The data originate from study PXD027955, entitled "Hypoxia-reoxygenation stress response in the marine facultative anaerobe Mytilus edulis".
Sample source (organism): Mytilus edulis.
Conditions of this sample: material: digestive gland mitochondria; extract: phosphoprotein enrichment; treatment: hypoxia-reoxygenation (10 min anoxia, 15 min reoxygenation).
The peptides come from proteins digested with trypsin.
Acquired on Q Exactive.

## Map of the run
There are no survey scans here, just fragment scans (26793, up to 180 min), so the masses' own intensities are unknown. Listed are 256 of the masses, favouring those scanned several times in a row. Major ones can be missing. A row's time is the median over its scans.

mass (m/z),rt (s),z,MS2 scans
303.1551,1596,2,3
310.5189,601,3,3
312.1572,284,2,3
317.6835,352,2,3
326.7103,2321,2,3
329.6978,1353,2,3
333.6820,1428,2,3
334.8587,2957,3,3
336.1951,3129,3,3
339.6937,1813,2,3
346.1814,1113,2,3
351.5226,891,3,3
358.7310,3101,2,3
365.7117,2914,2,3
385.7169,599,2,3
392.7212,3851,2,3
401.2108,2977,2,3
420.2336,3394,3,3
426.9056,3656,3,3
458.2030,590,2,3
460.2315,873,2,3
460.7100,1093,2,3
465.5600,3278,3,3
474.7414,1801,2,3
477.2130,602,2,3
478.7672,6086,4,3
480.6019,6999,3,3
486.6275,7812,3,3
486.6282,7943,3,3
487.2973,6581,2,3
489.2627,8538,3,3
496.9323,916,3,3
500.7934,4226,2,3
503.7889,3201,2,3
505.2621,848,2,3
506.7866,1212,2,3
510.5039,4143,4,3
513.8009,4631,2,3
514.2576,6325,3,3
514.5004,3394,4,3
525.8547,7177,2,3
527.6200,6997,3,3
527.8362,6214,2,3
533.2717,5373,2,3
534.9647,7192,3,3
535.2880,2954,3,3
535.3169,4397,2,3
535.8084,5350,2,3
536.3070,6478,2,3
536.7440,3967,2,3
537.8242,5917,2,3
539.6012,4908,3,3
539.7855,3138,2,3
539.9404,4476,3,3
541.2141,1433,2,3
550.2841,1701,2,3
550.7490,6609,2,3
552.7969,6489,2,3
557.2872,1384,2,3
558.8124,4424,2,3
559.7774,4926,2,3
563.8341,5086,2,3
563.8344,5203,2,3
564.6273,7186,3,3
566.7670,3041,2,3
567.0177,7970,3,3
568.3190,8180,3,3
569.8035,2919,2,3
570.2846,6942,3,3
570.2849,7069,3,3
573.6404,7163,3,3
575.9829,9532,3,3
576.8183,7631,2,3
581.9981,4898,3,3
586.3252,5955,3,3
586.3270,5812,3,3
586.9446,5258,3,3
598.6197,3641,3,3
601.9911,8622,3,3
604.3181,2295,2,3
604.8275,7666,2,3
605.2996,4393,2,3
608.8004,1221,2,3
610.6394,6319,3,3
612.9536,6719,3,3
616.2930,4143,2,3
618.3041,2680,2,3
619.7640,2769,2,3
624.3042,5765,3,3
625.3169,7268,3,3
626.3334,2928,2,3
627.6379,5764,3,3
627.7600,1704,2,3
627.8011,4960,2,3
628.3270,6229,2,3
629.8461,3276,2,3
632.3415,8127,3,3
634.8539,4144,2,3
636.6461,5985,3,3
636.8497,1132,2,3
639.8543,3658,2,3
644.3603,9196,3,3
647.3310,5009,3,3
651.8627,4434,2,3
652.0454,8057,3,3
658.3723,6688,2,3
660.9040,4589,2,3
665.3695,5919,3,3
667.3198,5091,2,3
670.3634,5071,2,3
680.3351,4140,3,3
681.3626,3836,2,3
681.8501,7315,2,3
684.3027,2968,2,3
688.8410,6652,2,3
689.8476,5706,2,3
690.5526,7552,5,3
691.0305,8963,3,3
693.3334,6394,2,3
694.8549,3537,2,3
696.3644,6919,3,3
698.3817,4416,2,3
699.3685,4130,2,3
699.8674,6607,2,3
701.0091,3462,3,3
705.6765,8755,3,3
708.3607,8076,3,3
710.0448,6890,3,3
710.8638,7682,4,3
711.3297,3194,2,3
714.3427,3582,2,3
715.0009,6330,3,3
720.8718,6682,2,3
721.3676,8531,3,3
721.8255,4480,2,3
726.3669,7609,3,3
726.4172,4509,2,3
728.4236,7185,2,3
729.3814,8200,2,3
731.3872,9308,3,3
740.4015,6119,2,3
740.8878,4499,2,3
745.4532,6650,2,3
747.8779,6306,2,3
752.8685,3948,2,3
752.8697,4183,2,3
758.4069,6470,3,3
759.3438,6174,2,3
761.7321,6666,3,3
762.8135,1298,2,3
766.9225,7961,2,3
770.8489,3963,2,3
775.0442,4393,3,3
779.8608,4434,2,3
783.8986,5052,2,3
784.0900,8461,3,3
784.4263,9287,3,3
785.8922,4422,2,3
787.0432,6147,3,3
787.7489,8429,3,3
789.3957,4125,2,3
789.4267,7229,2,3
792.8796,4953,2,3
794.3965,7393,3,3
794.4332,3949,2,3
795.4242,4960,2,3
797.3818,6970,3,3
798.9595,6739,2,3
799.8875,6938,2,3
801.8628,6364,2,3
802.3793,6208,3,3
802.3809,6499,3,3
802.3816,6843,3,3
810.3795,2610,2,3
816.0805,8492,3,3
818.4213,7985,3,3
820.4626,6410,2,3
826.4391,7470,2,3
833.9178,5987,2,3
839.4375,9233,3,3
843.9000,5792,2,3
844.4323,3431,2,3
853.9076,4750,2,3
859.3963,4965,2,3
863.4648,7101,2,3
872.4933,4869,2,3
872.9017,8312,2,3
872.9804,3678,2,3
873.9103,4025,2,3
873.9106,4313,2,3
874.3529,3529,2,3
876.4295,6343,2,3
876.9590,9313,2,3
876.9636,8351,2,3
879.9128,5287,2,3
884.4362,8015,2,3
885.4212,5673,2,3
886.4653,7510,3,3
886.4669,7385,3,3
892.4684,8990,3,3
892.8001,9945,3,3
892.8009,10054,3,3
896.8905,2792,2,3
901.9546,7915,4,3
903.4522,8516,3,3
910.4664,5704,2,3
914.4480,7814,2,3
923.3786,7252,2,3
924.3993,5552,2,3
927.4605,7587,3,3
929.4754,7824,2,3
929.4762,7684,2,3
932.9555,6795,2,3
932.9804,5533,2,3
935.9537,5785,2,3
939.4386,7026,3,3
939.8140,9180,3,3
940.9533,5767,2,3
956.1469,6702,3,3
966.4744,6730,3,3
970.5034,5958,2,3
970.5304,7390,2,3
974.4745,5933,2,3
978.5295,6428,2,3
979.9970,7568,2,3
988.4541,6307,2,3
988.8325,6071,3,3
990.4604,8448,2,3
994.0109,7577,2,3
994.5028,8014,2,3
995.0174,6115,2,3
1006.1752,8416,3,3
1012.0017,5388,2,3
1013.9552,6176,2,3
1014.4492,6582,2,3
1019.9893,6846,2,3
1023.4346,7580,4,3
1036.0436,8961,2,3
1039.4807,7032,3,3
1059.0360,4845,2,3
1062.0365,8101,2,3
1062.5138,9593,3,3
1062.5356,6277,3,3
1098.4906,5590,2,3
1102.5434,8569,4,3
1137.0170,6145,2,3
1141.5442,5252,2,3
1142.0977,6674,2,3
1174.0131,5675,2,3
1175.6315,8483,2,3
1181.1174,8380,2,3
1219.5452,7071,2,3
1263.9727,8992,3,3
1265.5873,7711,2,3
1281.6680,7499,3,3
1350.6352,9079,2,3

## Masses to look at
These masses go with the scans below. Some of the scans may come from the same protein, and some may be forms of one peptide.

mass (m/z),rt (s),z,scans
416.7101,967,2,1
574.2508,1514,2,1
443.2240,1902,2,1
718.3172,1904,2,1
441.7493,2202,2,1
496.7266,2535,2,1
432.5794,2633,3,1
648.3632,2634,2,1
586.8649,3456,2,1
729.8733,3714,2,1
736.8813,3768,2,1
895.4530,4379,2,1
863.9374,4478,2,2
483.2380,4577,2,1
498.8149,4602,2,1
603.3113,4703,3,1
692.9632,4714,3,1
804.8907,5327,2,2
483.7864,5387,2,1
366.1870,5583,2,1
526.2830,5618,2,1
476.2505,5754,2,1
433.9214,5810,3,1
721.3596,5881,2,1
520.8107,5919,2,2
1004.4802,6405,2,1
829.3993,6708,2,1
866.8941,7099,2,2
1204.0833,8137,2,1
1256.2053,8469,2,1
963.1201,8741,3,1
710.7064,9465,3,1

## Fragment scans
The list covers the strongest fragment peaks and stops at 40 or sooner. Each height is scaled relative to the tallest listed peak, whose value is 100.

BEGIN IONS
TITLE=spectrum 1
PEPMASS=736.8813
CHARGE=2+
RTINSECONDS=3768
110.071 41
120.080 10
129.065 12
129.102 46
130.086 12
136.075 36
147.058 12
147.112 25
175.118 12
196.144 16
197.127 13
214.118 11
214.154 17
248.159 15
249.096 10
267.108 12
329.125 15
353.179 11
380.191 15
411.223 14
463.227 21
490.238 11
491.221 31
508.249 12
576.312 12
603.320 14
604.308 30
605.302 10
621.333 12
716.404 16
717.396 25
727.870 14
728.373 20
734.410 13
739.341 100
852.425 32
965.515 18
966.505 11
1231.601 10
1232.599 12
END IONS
Peak annotations: 147.112 y1; 248.159 y2; 411.223 y3; 739.341 y6; 852.425 y7; 965.515 y8; 1231.601 y10; 508.249 b4; 621.333 b5; 734.410 b6; 129.102 y1-H2O; 130.086 y1-NH3; 353.179 b3-H2O; 490.238 b4-H2O; 491.221 b4-NH3; 603.320 b5-H2O; 604.308 b5-NH3; 716.404 b6-H2O; 717.396 b6-NH3; 214.154 a2; 727.870 prec-H2O^2+; 249.096 internal EH-H2O; 267.108 internal EH; 329.125 internal PGC[Propionamide]; 380.191 internal IEH; 110.071 imm(H); 136.075 imm(Y); 728.373 prec-H2O^2+ 13C; 1232.599 y10 13C
Peptide: QIEHLLPGC[Propionamide]YTK
How sure: favoured
From: SLC30A5_7 (MEDL_24828, A0A8S3RVP8), if the peptide is right

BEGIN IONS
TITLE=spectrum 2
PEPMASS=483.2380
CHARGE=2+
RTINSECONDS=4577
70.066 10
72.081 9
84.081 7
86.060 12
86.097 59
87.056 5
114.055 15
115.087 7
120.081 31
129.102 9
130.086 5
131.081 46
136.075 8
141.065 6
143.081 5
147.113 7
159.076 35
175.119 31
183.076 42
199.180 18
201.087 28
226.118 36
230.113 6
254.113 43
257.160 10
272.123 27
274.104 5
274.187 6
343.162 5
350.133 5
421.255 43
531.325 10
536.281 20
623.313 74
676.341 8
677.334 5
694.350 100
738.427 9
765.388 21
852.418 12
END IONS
Peak annotations: 175.119 y1; 274.187 y2; 421.255 y3; 536.281 y4; 623.313 y5; 694.350 y6; 765.388 y7; 852.418 y8; 114.055 b1; 201.087 b2; 272.123 b3; 343.162 b4; 257.160 y2-NH3; 676.341 y6-H2O; 183.076 b2-H2O; 254.113 b3-H2O; 86.060 a1; 115.087 internal AA-CO; 131.081 internal SA-CO; 141.065 internal SA-H2O; 143.081 internal AA; 159.076 internal SA; 230.113 internal SAA; 274.104 internal ASD; 350.133 internal SDF; 72.081 imm(V); 120.081 imm(F)
Peptide: [Acetyl]-ASAASDFVR
How sure: secure
From: Peroxisomal membrane protein PEX16 (MEDL_2328, A0A8S3PVE6)

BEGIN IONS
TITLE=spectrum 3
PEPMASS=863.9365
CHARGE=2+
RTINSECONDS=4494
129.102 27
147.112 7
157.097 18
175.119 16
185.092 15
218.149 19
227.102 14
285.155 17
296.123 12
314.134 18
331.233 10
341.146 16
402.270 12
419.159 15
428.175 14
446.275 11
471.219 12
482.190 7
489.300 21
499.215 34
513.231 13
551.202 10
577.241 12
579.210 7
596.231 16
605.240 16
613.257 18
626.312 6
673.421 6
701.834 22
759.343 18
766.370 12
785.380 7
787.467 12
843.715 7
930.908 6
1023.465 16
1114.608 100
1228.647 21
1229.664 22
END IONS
Peak annotations: 147.112 y1; 218.149 y2; 331.233 y3; 402.270 y4; 489.300 y5; 673.421 y7; 787.467 y8; 1114.608 y11; 1228.647 y12; 185.092 b2; 314.134 b3; 428.175 b4; 499.215 b5; 613.257 b6; 129.102 y1-H2O; 296.123 b3-H2O; 482.190 b5-NH3; 596.231 b6-NH3; 157.097 a2; 471.219 a5; 227.102 internal PE; 341.146 internal PEN; 513.231 internal PTENA; 626.312 internal PTENAI
Peptide: SPENANPTENAISAIAK
How sure: secure
From: IPO5 (MEDL_68270, A0A8S3VRB9)

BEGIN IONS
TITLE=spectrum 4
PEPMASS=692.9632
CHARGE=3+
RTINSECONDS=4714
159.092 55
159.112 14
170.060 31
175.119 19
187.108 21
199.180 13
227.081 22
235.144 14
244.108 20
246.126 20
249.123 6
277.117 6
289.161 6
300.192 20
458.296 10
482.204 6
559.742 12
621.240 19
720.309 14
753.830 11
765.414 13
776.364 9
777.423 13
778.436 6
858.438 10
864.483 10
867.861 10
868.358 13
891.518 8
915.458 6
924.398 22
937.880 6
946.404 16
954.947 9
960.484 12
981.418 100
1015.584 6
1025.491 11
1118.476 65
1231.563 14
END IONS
Peak annotations: 175.119 y1; 621.240 y5; 720.309 y6; 924.398 y8; 981.418 y9; 1118.476 y10; 559.742 y10^2+; 1231.563 y11; 867.861 y15^2+; 244.108 b2; 482.204 y9-H2O^2+; 159.092 imm(W); 868.358 y15^2+ 13C
Peptide: WGVNDNC[Carbamidomethyl]IHGGFVNC[Carbamidomethyl]GDR
How sure: secure
From: alpha-L-fucosidase (MEDL_6741, A0A8S3Q868)

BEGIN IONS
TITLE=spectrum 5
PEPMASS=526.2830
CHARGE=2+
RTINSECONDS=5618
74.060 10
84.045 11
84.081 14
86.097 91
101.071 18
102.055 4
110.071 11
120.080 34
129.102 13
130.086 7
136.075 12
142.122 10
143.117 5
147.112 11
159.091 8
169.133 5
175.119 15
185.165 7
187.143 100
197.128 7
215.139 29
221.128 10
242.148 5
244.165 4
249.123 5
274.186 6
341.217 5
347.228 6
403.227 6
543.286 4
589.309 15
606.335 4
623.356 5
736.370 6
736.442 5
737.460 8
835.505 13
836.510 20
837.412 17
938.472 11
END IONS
Peak annotations: 175.119 y1; 403.227 y3; 589.309 y4; 736.370 y5; 938.472 y7; 215.139 b2; 197.128 b2-H2O; 187.143 a2; 221.128 internal TF-CO; 249.123 internal TF; 74.060 imm(T); 86.097 imm(L/I); 120.080 imm(F); 159.091 imm(W)
Peptide: ITTFWIDR
How sure: secure
From: Ig-like domain-containing protein (MEDL_40491, A0A8S3T2C3)

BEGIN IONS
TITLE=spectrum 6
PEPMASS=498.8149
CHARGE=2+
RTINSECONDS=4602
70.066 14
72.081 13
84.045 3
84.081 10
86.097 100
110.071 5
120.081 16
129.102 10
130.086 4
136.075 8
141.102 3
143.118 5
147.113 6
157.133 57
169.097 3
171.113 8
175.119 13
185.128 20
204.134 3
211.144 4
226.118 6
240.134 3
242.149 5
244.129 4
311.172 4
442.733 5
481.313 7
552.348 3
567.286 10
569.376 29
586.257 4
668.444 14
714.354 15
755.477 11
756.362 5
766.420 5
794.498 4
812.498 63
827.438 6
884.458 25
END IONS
Peak annotations: 175.119 y1; 569.376 y5; 668.444 y6; 755.477 y7; 812.498 y8; 185.128 b2; 242.149 b3; 481.313 y4-NH3; 552.348 y5-NH3; 311.172 b4-H2O; 157.133 a2; 141.102 internal AP-CO; 143.118 internal LG-CO; 169.097 internal AP; 171.113 internal LG; 211.144 internal PL; 226.118 internal GSV-H2O; 244.129 internal GSV; 70.066 imm(P); 72.081 imm(V); 86.097 imm(L/I)
Peptide: ALGSVAPLLR
How sure: secure
From: NBEA (MEDL_22140, A0A8S3RH47)

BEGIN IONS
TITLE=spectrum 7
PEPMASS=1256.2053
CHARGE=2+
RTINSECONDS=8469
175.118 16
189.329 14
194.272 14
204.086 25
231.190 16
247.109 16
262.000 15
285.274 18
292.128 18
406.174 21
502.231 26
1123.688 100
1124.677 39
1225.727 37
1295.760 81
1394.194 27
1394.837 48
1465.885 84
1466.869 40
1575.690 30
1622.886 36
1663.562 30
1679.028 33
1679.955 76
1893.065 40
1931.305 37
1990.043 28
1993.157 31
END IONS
Peak annotations: 175.118 y1; 1123.688 y11; 1295.760 y13; 1394.837 y14; 1465.885 y15; 1893.065 y19; 292.128 b2; 406.174 b3; 502.231 b4-NH3
Peptide: QYNIVDVNVAVATPAGLITPIVSR via the M+1 peak
How sure: probable
From: Acetyltransferase component of pyruvate dehydrogenase complex (MEDL_46351, A0A8S3TJ82)

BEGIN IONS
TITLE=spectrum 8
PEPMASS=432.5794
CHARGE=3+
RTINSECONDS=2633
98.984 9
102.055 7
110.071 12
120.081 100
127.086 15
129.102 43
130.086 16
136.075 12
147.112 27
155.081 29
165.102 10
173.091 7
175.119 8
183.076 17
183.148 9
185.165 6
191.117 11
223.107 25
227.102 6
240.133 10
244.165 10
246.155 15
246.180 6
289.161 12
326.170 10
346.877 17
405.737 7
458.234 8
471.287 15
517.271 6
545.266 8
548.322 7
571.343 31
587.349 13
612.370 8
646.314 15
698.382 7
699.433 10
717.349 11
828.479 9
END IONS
Peak annotations: 147.112 y1; 246.180 y2; 571.343 y5; 699.433 y6; 828.479 y7; 471.287 y8^2+; 346.877 y9^3+; 548.322 y10^2+; 129.102 y1-H2O; 130.086 y1-NH3; 405.737 y7-H2O^2+; 183.076 b2-H2O; 102.055 a1; 173.091 a2; 326.170 internal PEV
Peptide: EAGPLEKPEVVK
How sure: secure
From: 40S ribosomal protein S15 (Q2XSC2)

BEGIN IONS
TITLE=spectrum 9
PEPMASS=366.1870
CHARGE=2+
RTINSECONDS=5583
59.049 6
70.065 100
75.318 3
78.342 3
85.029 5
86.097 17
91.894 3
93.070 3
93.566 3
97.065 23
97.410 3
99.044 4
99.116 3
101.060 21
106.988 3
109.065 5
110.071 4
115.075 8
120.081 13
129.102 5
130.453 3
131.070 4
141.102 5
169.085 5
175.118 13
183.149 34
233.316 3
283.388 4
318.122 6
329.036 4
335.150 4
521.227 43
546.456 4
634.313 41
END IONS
Peak annotations: -
Peptide: not identified

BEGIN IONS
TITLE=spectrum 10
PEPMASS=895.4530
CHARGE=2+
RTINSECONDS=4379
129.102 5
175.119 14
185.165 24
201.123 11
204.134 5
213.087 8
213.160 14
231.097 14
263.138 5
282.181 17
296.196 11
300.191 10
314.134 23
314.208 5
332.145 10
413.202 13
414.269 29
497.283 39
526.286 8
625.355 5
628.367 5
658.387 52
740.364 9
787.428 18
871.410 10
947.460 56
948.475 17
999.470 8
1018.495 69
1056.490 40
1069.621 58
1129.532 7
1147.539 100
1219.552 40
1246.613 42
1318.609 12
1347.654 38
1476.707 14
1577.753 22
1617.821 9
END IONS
Peak annotations: 175.119 y1; 658.387 y6; 787.428 y7; 947.460 y8; 1018.495 y9; 1147.539 y10; 1246.613 y11; 1347.654 y12; 1476.707 y13; 1577.753 y14; 213.160 b2; 314.208 b3; 1129.532 y10-H2O; 296.196 b3-H2O; 526.286 b5-H2O; 625.355 b6-H2O; 185.165 a2; 201.123 internal VT; 213.087 internal TE-H2O; 231.097 internal TE; 314.134 internal TET-H2O; 332.145 internal TET
Peptide: LVTETVEAC[Carbamidomethyl]EPTSVVR
How sure: secure
From: 3'(2'),5'-bisphosphate nucleotidase 1 (MEDL_40143, A0A8S3TD23)

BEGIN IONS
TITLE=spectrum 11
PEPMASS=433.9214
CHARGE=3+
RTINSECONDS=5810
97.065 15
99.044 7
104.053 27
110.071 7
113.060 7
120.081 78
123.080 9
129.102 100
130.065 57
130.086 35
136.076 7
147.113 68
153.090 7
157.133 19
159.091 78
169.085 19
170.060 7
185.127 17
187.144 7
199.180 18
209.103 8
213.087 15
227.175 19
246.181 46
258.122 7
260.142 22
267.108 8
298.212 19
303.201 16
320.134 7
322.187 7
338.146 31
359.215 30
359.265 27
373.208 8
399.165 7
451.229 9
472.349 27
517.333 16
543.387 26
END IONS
Peak annotations: 147.113 y1; 246.181 y2; 359.265 y3; 472.349 y4; 543.387 y5; 260.142 b2; 359.215 b3; 129.102 y1-H2O; 130.086 y1-NH3; 157.133 internal AI-CO; 185.127 internal AI; 199.180 internal II-CO; 213.087 internal PD; 227.175 internal II; 258.122 internal WA; 298.212 internal AII; 399.165 internal PDW; 104.053 imm(M); 159.091 imm(W)
Peptide: MKVPDWAIIVK
How sure: secure
From: Small ribosomal subunit protein eS19 (MEDL_41839, A0A8S3T4R2)

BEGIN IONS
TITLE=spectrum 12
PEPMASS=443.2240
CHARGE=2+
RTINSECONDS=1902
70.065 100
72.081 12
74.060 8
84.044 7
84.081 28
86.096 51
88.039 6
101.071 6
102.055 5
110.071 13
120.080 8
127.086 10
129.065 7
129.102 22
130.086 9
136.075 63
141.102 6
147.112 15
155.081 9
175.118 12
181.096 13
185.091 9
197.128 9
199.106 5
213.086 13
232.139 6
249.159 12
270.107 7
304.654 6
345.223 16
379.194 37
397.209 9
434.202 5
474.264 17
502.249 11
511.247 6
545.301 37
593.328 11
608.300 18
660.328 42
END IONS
Peak annotations: 175.118 y1; 232.139 y2; 345.223 y3; 474.264 y4; 545.301 y5; 660.328 y6; 379.194 y7^2+; 129.065 b2; 101.071 a2; 127.086 internal GP-CO; 155.081 internal GP; 185.091 internal PD-CO; 213.086 internal PD; 270.107 internal GPD; 70.065 imm(P); 84.044 imm(E-H2O); 86.096 imm(L/I); 88.039 imm(D); 102.055 imm(E)
Peptide: AGPDAELGR
How sure: secure
From: 3'(2'),5'-bisphosphate nucleotidase 1 (MEDL_40143, A0A8S3TD23)

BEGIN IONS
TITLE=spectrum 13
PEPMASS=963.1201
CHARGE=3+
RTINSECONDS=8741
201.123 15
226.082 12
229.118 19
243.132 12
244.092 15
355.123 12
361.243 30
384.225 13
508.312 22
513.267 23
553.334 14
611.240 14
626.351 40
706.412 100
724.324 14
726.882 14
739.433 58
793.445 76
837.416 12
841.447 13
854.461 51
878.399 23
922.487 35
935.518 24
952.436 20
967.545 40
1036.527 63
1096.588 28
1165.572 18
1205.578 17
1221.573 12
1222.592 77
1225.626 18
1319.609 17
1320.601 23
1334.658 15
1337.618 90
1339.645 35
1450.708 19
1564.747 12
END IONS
Peak annotations: 361.243 y3; 508.312 y4; 706.412 y6; 793.445 y7; 922.487 y8; 1036.527 y9; 1165.572 y10; 1222.592 y11; 1337.618 y12; 1450.708 y13; 1564.747 y14; 611.240 b5; 724.324 b6; 837.416 b7; 952.436 b8; 1319.609 y12-H2O; 1320.601 y12-NH3; 384.225 b4-H3PO4; 513.267 b5-H3PO4; 626.351 b6-H3PO4; 739.433 b7-H3PO4; 854.461 b8-H3PO4; 967.545 b9-H3PO4; 1096.588 b10-H3PO4; 1225.626 b11-H3PO4; 726.882 b13-H3PO4^2+; 201.123 internal LD-CO; 226.082 internal EN-H2O; 229.118 internal LD; 243.132 internal EL; 244.092 internal EN
Peptide: SVS[Phospho]KELLDLEENLDGENESPTFTLK
How sure: favoured
Other contenders: S[Phospho]VSKELLDLEENLDGENESPTFTLK [outside chance]
From: Peroxisomal membrane protein PEX16 (MEDL_2328, A0A8S3PVE6)

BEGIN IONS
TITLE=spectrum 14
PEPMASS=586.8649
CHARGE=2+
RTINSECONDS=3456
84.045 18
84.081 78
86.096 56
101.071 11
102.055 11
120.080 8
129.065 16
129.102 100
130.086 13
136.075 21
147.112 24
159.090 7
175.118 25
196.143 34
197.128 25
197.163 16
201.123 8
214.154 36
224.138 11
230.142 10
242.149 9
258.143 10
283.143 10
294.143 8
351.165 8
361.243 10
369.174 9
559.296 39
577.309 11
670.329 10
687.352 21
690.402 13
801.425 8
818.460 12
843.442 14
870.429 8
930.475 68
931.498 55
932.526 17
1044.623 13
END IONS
Peak annotations: 147.112 y1; 361.243 y3; 690.402 y6; 818.460 y7; 1044.623 y9; 129.102 y1-H2O; 130.086 y1-NH3; 801.425 y7-NH3; 84.045 imm(E-H2O); 84.081 imm(K-NH3); 86.096 imm(L/I); 101.071 imm(Q); 102.055 imm(E)
Peptide: KILQSLETLK
How sure: secure
From: Small ribosomal subunit protein eS19 (MEDL_41839, A0A8S3T4R2)

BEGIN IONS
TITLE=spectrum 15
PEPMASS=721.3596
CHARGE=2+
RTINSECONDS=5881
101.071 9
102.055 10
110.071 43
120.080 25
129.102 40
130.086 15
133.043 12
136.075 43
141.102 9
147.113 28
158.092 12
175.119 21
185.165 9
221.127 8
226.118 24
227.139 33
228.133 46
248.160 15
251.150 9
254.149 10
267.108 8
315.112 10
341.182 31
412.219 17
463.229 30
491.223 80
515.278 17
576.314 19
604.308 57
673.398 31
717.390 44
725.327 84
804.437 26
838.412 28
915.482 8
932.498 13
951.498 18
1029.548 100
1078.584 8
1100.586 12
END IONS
Peak annotations: 147.113 y1; 248.160 y2; 725.327 y6; 838.412 y7; 951.498 y8; 491.223 b4; 604.308 b5; 717.390 b6; 129.102 y1-H2O; 130.086 y1-NH3; 463.229 a4; 576.314 a5; 251.150 internal HL; 267.108 internal EH; 315.112 internal PGC[Carbamidomethyl]; 101.071 imm(Q); 102.055 imm(E); 110.071 imm(H); 133.043 imm(C(cam)); 136.075 imm(Y)
Peptide: [Gln->pyro-Glu]-QIEHLLPGC[Carbamidomethyl]YTK
How sure: probable
From: SLC30A5_7 (MEDL_24828, A0A8S3RVP8)

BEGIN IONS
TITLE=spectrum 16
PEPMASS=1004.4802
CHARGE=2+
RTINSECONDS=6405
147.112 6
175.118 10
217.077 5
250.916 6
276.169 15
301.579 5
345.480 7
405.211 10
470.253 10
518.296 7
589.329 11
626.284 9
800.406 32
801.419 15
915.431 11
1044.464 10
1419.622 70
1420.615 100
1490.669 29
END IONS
Peak annotations: 175.118 y1; 800.406 y5; 915.431 y6; 1044.464 y7; 1419.622 y10; 276.169 b2; 405.211 b3; 518.296 b4; 589.329 b5; 1420.615 y10 13C
Peptide: FKELAPYDEDWYYIR
How sure: secure
From: Small ribosomal subunit protein eS19 (MEDL_41839, A0A8S3T4R2)

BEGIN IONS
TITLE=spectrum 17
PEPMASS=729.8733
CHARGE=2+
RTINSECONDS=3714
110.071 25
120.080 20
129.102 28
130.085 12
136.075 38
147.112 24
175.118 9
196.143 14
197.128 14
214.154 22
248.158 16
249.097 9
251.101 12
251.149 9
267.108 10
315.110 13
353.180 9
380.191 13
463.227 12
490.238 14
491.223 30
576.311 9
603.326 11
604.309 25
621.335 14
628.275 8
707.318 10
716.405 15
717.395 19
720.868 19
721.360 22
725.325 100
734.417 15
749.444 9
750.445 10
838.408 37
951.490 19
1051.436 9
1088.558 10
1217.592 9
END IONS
Compared with scan 15, the neutral mass is about 17.03 Da heavier. Recurring here: scan 15's y1, y2, y6, y7 and y8. Shifted by that mass: that scan's b5 to 621.335, b6 to 734.417.
Peak annotations: 147.112 y1; 248.158 y2; 628.275 y5; 725.325 y6; 838.408 y7; 951.490 y8; 1088.558 y9; 1217.592 y10; 621.335 b5; 734.417 b6; 129.102 y1-H2O; 130.085 y1-NH3; 707.318 y6-H2O; 353.180 b3-H2O; 490.238 b4-H2O; 491.223 b4-NH3; 603.326 b5-H2O; 604.309 b5-NH3; 716.405 b6-H2O; 717.395 b6-NH3; 214.154 a2; 720.868 prec-H2O^2+; 721.360 prec-NH3^2+; 249.097 internal EH-H2O; 251.149 internal HL; 267.108 internal EH; 315.110 internal PGC[Carbamidomethyl]; 380.191 internal IEH; 110.071 imm(H); 136.075 imm(Y)
Peptide: QIEHLLPGC[Carbamidomethyl]YTK
How sure: secure
From: SLC30A5_7 (MEDL_24828, A0A8S3RVP8)

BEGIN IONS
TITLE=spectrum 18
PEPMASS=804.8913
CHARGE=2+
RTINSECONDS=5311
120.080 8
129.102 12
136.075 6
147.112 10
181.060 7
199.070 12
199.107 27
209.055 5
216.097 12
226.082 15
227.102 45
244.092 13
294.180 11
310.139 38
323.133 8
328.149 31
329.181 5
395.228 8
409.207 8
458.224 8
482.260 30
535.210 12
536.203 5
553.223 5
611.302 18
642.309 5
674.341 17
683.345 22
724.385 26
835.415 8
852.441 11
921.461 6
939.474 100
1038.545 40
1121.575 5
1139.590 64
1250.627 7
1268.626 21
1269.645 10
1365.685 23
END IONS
Peak annotations: 147.112 y1; 294.180 y2; 395.228 y3; 482.260 y4; 611.302 y5; 724.385 y6; 852.441 y7; 939.474 y8; 1038.545 y9; 1139.590 y10; 1268.626 y11; 1365.685 y12; 683.345 y12^2+; 244.092 b2; 129.102 y1-H2O; 835.415 y7-NH3; 921.461 y8-H2O; 1121.575 y10-H2O; 1250.627 y11-H2O; 674.341 y12-H2O^2+; 226.082 b2-H2O; 323.133 b3-H2O; 553.223 b5-H2O; 216.097 a2; 199.107 internal PE-CO; 227.102 internal PE; 310.139 internal PET-H2O; 328.149 internal PET; 329.181 internal SQL; 458.224 internal SQLE; 642.309 internal PETVSQ; 120.080 imm(F)
Peptide: ENPETVSQLESTFK
How sure: secure
From: Peroxisomal membrane protein PEX16 (MEDL_2328, A0A8S3PVE6)

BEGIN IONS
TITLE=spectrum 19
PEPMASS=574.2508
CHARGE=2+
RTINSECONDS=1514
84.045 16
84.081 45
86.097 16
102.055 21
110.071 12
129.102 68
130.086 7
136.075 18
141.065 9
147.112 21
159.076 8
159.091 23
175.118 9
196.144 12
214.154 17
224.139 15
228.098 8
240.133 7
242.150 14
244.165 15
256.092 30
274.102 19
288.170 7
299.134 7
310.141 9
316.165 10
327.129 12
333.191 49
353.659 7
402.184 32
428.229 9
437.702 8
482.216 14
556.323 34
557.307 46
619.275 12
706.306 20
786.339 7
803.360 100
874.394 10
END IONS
Peak annotations: 175.118 y1; 482.216 y3; 619.275 y4; 706.306 y5; 353.659 y5^2+; 803.360 y6; 402.184 y6^2+; 874.394 y7; 437.702 y7^2+; 274.102 b3; 786.339 y6-NH3; 256.092 b3-H2O; 327.129 b4-H2O; 110.071 imm(H)
Peptide: N[Deamidated]GTAPSHFC[Carbamidomethyl]R
How sure: secure
From: Small ribosomal subunit protein eS19 (MEDL_41839, A0A8S3T4R2)

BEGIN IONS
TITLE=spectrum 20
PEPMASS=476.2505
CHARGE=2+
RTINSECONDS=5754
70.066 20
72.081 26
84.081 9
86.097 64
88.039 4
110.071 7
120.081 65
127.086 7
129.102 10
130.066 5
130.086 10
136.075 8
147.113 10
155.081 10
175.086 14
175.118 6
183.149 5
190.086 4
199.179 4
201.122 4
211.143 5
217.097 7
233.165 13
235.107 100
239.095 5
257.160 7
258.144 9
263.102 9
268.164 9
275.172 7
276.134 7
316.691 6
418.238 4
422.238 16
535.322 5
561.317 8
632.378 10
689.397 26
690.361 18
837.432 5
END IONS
Peak annotations: 147.113 y1; 275.172 y2; 422.238 y3; 535.322 y4; 268.164 y4^2+; 632.378 y5; 316.691 y5^2+; 689.397 y6; 263.102 b2; 129.102 y1-H2O; 130.086 y1-NH3; 257.160 y2-H2O; 258.144 y2-NH3; 88.039 a1; 235.107 a2; 127.086 internal GP-CO; 155.081 internal GP; 183.149 internal PL-CO; 211.143 internal PL; 276.134 internal FQ; 70.066 imm(P); 84.081 imm(K-NH3); 86.097 imm(L/I); 120.081 imm(F)
Peptide: DFGPLFQK
How sure: secure
From: IPO5 (MEDL_68270, A0A8S3VRB9)

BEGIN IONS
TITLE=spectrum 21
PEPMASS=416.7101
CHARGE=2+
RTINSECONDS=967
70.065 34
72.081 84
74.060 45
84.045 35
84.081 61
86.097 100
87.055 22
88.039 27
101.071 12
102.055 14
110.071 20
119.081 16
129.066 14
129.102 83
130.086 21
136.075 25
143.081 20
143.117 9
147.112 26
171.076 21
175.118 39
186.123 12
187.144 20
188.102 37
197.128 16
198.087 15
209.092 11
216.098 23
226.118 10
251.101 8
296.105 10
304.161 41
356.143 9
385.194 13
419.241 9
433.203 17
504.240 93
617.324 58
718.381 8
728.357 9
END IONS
Peak annotations: 175.118 y1; 304.161 y2; 433.203 y3; 504.240 y4; 617.324 y5; 216.098 b2; 198.087 b2-H2O; 101.071 a1; 188.102 a2; 84.045 imm(E-H2O); 86.097 imm(L/I); 102.055 imm(E)
Peptide: QSLAEER
How sure: secure
From: Calponin-homology (CH) domain-containing protein (MEDL_52705, A0A8S3U344)

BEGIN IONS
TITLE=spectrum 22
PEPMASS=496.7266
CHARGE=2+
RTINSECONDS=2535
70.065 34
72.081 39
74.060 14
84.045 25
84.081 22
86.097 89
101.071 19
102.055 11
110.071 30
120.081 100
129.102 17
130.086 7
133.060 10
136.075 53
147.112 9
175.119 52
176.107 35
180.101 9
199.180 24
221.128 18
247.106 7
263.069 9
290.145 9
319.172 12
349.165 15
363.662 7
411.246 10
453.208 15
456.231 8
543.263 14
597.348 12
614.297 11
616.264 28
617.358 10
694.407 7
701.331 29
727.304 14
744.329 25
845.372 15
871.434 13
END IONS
Peak annotations: 175.119 y1; 290.145 y2; 453.208 y3; 744.329 y5; 845.372 y6; 727.304 y5-NH3; 363.662 y5-H2O^2+; 221.128 a2; 74.060 imm(T); 84.045 imm(Q-NH3); 101.071 imm(Q); 120.081 imm(F); 136.075 imm(Y)
Peptide: FTQYYDR
How sure: secure
From: IPO5 (MEDL_68270, A0A8S3VRB9)

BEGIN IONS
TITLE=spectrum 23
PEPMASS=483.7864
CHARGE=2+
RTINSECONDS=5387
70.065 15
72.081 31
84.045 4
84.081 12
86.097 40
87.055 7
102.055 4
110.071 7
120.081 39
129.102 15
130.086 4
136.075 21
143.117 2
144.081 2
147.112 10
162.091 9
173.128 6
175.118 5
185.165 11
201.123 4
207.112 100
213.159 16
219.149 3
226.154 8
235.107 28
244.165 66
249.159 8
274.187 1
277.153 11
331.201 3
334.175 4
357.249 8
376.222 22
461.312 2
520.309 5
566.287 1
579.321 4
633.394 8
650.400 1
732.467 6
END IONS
Peak annotations: 147.112 y1; 244.165 y2; 357.249 y3; 520.309 y4; 633.394 y5; 732.467 y6; 235.107 b2; 334.175 b3; 129.102 y1-H2O; 130.086 y1-NH3; 226.154 y2-H2O; 207.112 a2; 185.165 internal VI-CO; 213.159 internal VI; 249.159 internal IY-CO; 277.153 internal IY; 376.222 internal VIY; 70.065 imm(P); 72.081 imm(V); 84.081 imm(K-NH3); 86.097 imm(L/I); 120.081 imm(F); 136.075 imm(Y)
Peptide: SFVIYIPK
How sure: secure
From: SEPN1 (MEDL_64883, A0A8S3V5T6)

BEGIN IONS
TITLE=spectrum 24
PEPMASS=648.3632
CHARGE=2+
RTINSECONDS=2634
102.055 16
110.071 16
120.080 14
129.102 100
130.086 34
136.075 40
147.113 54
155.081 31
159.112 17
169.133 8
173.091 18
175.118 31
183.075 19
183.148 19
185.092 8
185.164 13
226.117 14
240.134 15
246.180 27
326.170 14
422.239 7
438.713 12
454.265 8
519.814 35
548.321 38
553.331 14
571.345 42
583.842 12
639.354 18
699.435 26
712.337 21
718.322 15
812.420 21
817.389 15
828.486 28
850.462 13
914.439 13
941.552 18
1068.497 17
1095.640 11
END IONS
The same neutral mass as scan 8, at another charge and at about the same time. Shared peaks include scan 8's y1, y2, y5, y6, y7 and y10^2+.
Peak annotations: 147.113 y1; 246.180 y2; 571.345 y5; 699.435 y6; 828.486 y7; 941.552 y8; 519.814 y9^2+; 1095.640 y10; 548.321 y10^2+; 583.842 y11^2+; 129.102 y1-H2O; 130.086 y1-NH3; 553.331 y5-H2O; 183.075 b2-H2O; 102.055 a1; 173.091 a2; 639.354 prec-H2O^2+; 155.081 internal GP; 226.117 internal AGP; 326.170 internal PEV; 454.265 internal KPEV
Peptide: EAGPLEKPEVVK
How sure: secure
From: 40S ribosomal protein S15 (Q2XSC2)

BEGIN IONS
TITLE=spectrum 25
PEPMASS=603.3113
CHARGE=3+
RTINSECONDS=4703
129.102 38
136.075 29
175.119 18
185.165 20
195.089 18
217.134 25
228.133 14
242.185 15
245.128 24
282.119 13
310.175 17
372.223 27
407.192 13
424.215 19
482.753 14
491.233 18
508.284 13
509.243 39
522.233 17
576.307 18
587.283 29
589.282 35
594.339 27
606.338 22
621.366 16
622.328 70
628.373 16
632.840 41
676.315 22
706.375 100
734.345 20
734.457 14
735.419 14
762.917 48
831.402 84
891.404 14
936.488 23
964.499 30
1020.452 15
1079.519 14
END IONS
Peak annotations: 310.175 y2; 424.215 y3; 587.283 y4; 734.345 y5; 831.402 y6; 195.089 b2; 282.119 b3; 509.243 b6; 622.328 b7; 735.419 b8; 129.102 y1-H2O; 407.192 y3-NH3; 491.233 b6-H2O; 228.133 internal VAG; 522.233 internal PFYN; 136.075 imm(Y)
Peptide: GHSVAGIINQPFYNYK
How sure: secure
From: 3'(2'),5'-bisphosphate nucleotidase 1 (MEDL_40143, A0A8S3TD23)

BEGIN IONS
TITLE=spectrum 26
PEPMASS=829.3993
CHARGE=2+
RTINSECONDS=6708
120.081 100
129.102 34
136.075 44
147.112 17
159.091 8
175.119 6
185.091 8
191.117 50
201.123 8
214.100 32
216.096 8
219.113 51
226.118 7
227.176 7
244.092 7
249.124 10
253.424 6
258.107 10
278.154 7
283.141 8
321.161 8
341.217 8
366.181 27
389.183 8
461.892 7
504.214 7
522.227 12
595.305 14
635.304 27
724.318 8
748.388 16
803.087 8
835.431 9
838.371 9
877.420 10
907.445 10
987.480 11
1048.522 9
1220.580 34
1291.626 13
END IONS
Peak annotations: 147.112 y1; 278.154 y2; 522.227 y4; 635.304 y5; 748.388 y6; 877.420 y7; 1220.580 y10; 1291.626 y11; 219.113 b2; 366.181 b3; 129.102 y1-H2O; 389.183 y3-H2O; 504.214 y4-H2O; 987.480 y8-H2O; 191.117 a2; 216.096 internal SQ; 227.176 internal LL; 258.107 internal QE; 120.081 imm(F)
Peptide: AFFASQQELLDEMK via the M+1 peak
How sure: secure
From: Ferrochelatase (MEDL_32829, A0A8S3SDX5)

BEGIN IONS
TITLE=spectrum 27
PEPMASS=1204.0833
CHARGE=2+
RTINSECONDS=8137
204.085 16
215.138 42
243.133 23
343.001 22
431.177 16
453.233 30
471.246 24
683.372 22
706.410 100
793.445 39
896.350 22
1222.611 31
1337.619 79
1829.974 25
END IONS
Peak annotations: 706.410 y6; 793.445 y7; 1337.619 y12; 243.133 b2; 471.246 b4; 453.233 b4-H2O; 215.138 a2
Peptide: ELLDLEENLDGENESPTFTLK via the M+1 peak
How sure: probable
From: Peroxisomal membrane protein PEX16 (MEDL_2328, A0A8S3PVE6)

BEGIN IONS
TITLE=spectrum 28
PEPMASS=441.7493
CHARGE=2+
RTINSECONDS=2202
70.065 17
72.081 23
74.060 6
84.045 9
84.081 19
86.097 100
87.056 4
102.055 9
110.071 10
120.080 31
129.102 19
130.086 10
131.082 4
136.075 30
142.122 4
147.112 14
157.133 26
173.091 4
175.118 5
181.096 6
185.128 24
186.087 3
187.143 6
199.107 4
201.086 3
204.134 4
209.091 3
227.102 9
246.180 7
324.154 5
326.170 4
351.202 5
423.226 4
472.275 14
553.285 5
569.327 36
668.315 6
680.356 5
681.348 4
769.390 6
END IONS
Peak annotations: 147.112 y1; 246.180 y2; 472.275 y4; 569.327 y5; 185.128 b2; 129.102 y1-H2O; 130.086 y1-NH3; 680.356 y6-H2O; 681.348 y6-NH3; 157.133 a2; 173.091 internal AE-CO; 199.107 internal EP-CO; 201.086 internal AE; 209.091 internal EP-H2O; 227.102 internal EP; 324.154 internal EPP; 326.170 internal PEV; 70.065 imm(P); 72.081 imm(V); 84.045 imm(E-H2O); 84.081 imm(K-NH3); 86.097 imm(L/I); 102.055 imm(E)
Peptide: LAEPPEVK
How sure: secure
From: SLC30A5_7 (MEDL_24828, A0A8S3RVP8)

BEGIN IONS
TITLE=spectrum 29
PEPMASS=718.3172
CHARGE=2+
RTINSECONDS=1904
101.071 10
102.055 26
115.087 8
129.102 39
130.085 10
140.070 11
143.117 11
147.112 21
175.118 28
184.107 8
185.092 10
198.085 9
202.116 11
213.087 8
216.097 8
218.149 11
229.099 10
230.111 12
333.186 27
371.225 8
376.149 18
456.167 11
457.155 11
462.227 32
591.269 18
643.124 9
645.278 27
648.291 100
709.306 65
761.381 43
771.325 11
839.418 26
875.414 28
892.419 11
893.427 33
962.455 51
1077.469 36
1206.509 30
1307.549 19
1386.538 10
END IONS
Peak annotations: 175.118 y1; 333.186 y3; 462.227 y4; 591.269 y5; 648.291 y6; 761.381 y7; 875.414 y8; 962.455 y9; 1077.469 y10; 1206.509 y11; 1307.549 y12; 230.111 b2; 645.278 y12-H2O^2+; 213.087 b2-NH3; 456.167 b4-H2O; 457.155 b4-NH3; 101.071 a1; 202.116 a2; 709.306 prec-H2O^2+; 102.055 imm(E)
Peptide: QTEDSNLGEEASR
How sure: secure
From: NRD1 (MEDL_24850, A0A8S3RQG3)

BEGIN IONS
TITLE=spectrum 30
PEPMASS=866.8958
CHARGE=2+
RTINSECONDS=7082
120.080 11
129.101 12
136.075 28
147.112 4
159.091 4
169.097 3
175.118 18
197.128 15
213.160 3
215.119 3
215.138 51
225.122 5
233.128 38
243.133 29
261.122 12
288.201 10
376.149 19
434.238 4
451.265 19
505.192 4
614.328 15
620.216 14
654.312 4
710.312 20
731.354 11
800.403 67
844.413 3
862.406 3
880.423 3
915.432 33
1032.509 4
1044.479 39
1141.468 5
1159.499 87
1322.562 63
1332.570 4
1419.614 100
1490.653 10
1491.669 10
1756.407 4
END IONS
Relative to scan 16, the neutral mass is about 275.17 Da lighter. Shared peaks include scan 16's y1, y5, y6, y7 and y10. Shifted by that mass: that scan's b4 to 243.133 (b2 here).
Peak annotations: 175.118 y1; 288.201 y2; 451.265 y3; 614.328 y4; 800.403 y5; 915.432 y6; 1044.479 y7; 1159.499 y8; 1322.562 y9; 1419.614 y10; 710.312 y10^2+; 1490.653 y11; 243.133 b2; 434.238 y3-NH3; 225.122 b2-H2O; 215.138 a2; 169.097 internal AP; 233.128 internal PY-CO; 261.122 internal PY; 376.149 internal PYD; 505.192 internal PYDE; 620.216 internal PYDED; 136.075 imm(Y); 159.091 imm(W); 1491.669 y11 13C
Peptide: ELAPYDEDWYYIR
How sure: secure
From: Small ribosomal subunit protein eS19 (MEDL_41839, A0A8S3T4R2)

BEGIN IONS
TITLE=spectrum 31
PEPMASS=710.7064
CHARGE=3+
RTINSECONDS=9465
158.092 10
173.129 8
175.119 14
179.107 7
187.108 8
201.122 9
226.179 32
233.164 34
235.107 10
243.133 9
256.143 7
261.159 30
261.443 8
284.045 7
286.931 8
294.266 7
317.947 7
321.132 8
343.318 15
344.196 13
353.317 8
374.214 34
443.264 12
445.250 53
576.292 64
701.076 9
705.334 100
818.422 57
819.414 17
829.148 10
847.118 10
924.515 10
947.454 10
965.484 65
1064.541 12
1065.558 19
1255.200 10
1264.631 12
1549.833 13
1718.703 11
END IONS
Peak annotations: 175.119 y1; 374.214 y3; 445.250 y4; 576.292 y5; 705.334 y6; 818.422 y7; 965.484 y8; 1064.541 y9; 1264.631 y11; 261.159 b2; 1065.558 b9; 158.092 y1-NH3; 344.196 b3-H2O; 443.264 b4-H2O; 233.164 a2; 173.129 internal TV-CO; 201.122 internal TV; 235.107 internal YA; 243.133 internal LE
Peptide: FLTVLQYAEVFLEMAAQR via the M+1 peak
How sure: secure
From: Peroxisomal membrane protein PEX16 (MEDL_2328, A0A8S3PVE6)

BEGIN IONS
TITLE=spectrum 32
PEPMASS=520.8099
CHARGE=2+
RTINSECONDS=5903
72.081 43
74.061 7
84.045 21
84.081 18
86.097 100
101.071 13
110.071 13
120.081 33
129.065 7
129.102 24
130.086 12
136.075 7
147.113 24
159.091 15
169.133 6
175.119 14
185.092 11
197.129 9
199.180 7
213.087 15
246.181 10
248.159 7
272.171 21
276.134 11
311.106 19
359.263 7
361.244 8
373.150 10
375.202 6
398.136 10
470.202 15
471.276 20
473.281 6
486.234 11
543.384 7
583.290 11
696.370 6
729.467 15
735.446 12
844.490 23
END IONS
Relative to scan 11, this peptide measures about 259.14 Da lighter. The peaks in common include scan 11's y1, y2, y3 and y5.
Peak annotations: 147.113 y1; 246.181 y2; 359.263 y3; 543.384 y5; 729.467 y6; 844.490 y7; 471.276 y8^2+; 197.129 b2; 129.102 y1-H2O; 130.086 y1-NH3; 169.133 a2; 185.092 internal PD-CO; 213.087 internal PD; 373.150 internal DWA; 470.202 internal PDWA; 486.234 internal DWAI; 583.290 internal PDWAI; 696.370 internal PDWAII; 72.081 imm(V); 84.081 imm(K-NH3); 86.097 imm(L/I); 159.091 imm(W)
Peptide: VPDWAIIVK
How sure: secure
From: Small ribosomal subunit protein eS19 (MEDL_41839, A0A8S3T4R2)

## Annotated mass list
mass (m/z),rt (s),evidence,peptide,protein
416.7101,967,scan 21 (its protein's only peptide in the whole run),QSLAEER,Calponin-homology (CH) domain-containing protein (A0A8S3U344) (rests on one peptide)
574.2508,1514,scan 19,N[Deamidated]GTAPSHFC[Carbamidomethyl]R,Small ribosomal subunit protein eS19 (A0A8S3T4R2)
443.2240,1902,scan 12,AGPDAELGR,"3'(2'),5'-bisphosphate nucleotidase 1 (A0A8S3TD23)"
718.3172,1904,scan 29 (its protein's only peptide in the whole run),QTEDSNLGEEASR,NRD1 (A0A8S3RQG3) (rests on one peptide)
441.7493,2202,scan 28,LAEPPEVK,SLC30A5_7 (A0A8S3RVP8)
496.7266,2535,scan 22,FTQYYDR,IPO5 (A0A8S3VRB9)
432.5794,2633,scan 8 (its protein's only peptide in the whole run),EAGPLEKPEVVK,40S ribosomal protein S15 (Q2XSC2) (rests on one peptide)
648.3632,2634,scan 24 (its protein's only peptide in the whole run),EAGPLEKPEVVK,40S ribosomal protein S15 (Q2XSC2) (rests on one peptide)
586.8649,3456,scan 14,KILQSLETLK,Small ribosomal subunit protein eS19 (A0A8S3T4R2)
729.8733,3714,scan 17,QIEHLLPGC[Carbamidomethyl]YTK,SLC30A5_7 (A0A8S3RVP8)
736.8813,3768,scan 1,QIEHLLPGC[Propionamide]YTK (uncertain),"SLC30A5_7 (A0A8S3RVP8), if the peptide is right"
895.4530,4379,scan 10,LVTETVEAC[Carbamidomethyl]EPTSVVR,"3'(2'),5'-bisphosphate nucleotidase 1 (A0A8S3TD23)"
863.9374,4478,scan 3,SPENANPTENAISAIAK,IPO5 (A0A8S3VRB9)
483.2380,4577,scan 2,[Acetyl]-ASAASDFVR,Peroxisomal membrane protein PEX16 (A0A8S3PVE6)
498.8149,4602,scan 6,ALGSVAPLLR,NBEA (A0A8S3RH47)
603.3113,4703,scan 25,GHSVAGIINQPFYNYK,"3'(2'),5'-bisphosphate nucleotidase 1 (A0A8S3TD23)"
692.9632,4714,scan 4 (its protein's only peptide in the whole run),WGVNDNC[Carbamidomethyl]IHGGFVNC[Carbamidomethyl]GDR,alpha-L-fucosidase (A0A8S3Q868) (rests on one peptide)
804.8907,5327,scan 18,ENPETVSQLESTFK,Peroxisomal membrane protein PEX16 (A0A8S3PVE6)
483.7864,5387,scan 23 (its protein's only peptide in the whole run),SFVIYIPK,SEPN1 (A0A8S3V5T6) (rests on one peptide)
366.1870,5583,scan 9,unlabelled,-
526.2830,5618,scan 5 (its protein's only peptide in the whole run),ITTFWIDR,Ig-like domain-containing protein (A0A8S3T2C3) (rests on one peptide)
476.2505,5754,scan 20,DFGPLFQK,IPO5 (A0A8S3VRB9)
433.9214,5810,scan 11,MKVPDWAIIVK,Small ribosomal subunit protein eS19 (A0A8S3T4R2)
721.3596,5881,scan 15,[Gln->pyro-Glu]-QIEHLLPGC[Carbamidomethyl]YTK,SLC30A5_7 (A0A8S3RVP8)
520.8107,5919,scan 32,VPDWAIIVK,Small ribosomal subunit protein eS19 (A0A8S3T4R2)
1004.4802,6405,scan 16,FKELAPYDEDWYYIR,Small ribosomal subunit protein eS19 (A0A8S3T4R2)
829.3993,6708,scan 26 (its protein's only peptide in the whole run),AFFASQQELLDEMK via the M+1 peak,Ferrochelatase (A0A8S3SDX5) (rests on one peptide)
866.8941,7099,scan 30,ELAPYDEDWYYIR,Small ribosomal subunit protein eS19 (A0A8S3T4R2)
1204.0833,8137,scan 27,ELLDLEENLDGENESPTFTLK via the M+1 peak,Peroxisomal membrane protein PEX16 (A0A8S3PVE6)
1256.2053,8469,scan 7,QYNIVDVNVAVATPAGLITPIVSR via the M+1 peak,Acetyltransferase component of pyruvate dehydrogenase complex (A0A8S3TJ82)
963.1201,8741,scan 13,SVS[Phospho]KELLDLEENLDGENESPTFTLK (site uncertain),Peroxisomal membrane protein PEX16 (A0A8S3PVE6)
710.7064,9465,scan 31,FLTVLQYAEVFLEMAAQR via the M+1 peak,Peroxisomal membrane protein PEX16 (A0A8S3PVE6)

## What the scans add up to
- Scans 2, 13, 18, 27 and 31: 5 peptides of Peroxisomal membrane protein PEX16 (MEDL_2328, A0A8S3PVE6). These scans cover residues 2-10, 22-35, 90-107 and 161-185 of its 354 residues.
- Scans 3, 20 and 22: 3 peptides of IPO5 (MEDL_68270, A0A8S3VRB9). These scans cover residues 426-433, 524-530 and 959-975 of its 1093 residues.
- Scans 10, 12 and 25: 3 peptides of 3'(2'),5'-bisphosphate nucleotidase 1 (MEDL_40143, A0A8S3TD23). These scans cover residues 143-167 and 202-217 of its 365 residues.
- Scans 11, 14, 16, 19, 30 and 32: 6 peptides of Small ribosomal subunit protein eS19 (MEDL_41839, A0A8S3T4R2). These scans cover residues 69-79, 83-97, 126-135 and 143-152 of its 191 residues.
- Scans 15, 17 and 28: 2 peptides of SLC30A5_7 (MEDL_24828, A0A8S3RVP8). These scans cover residues 129-136 and 292-303 of its 368 residues. Scan 1 may belong here too.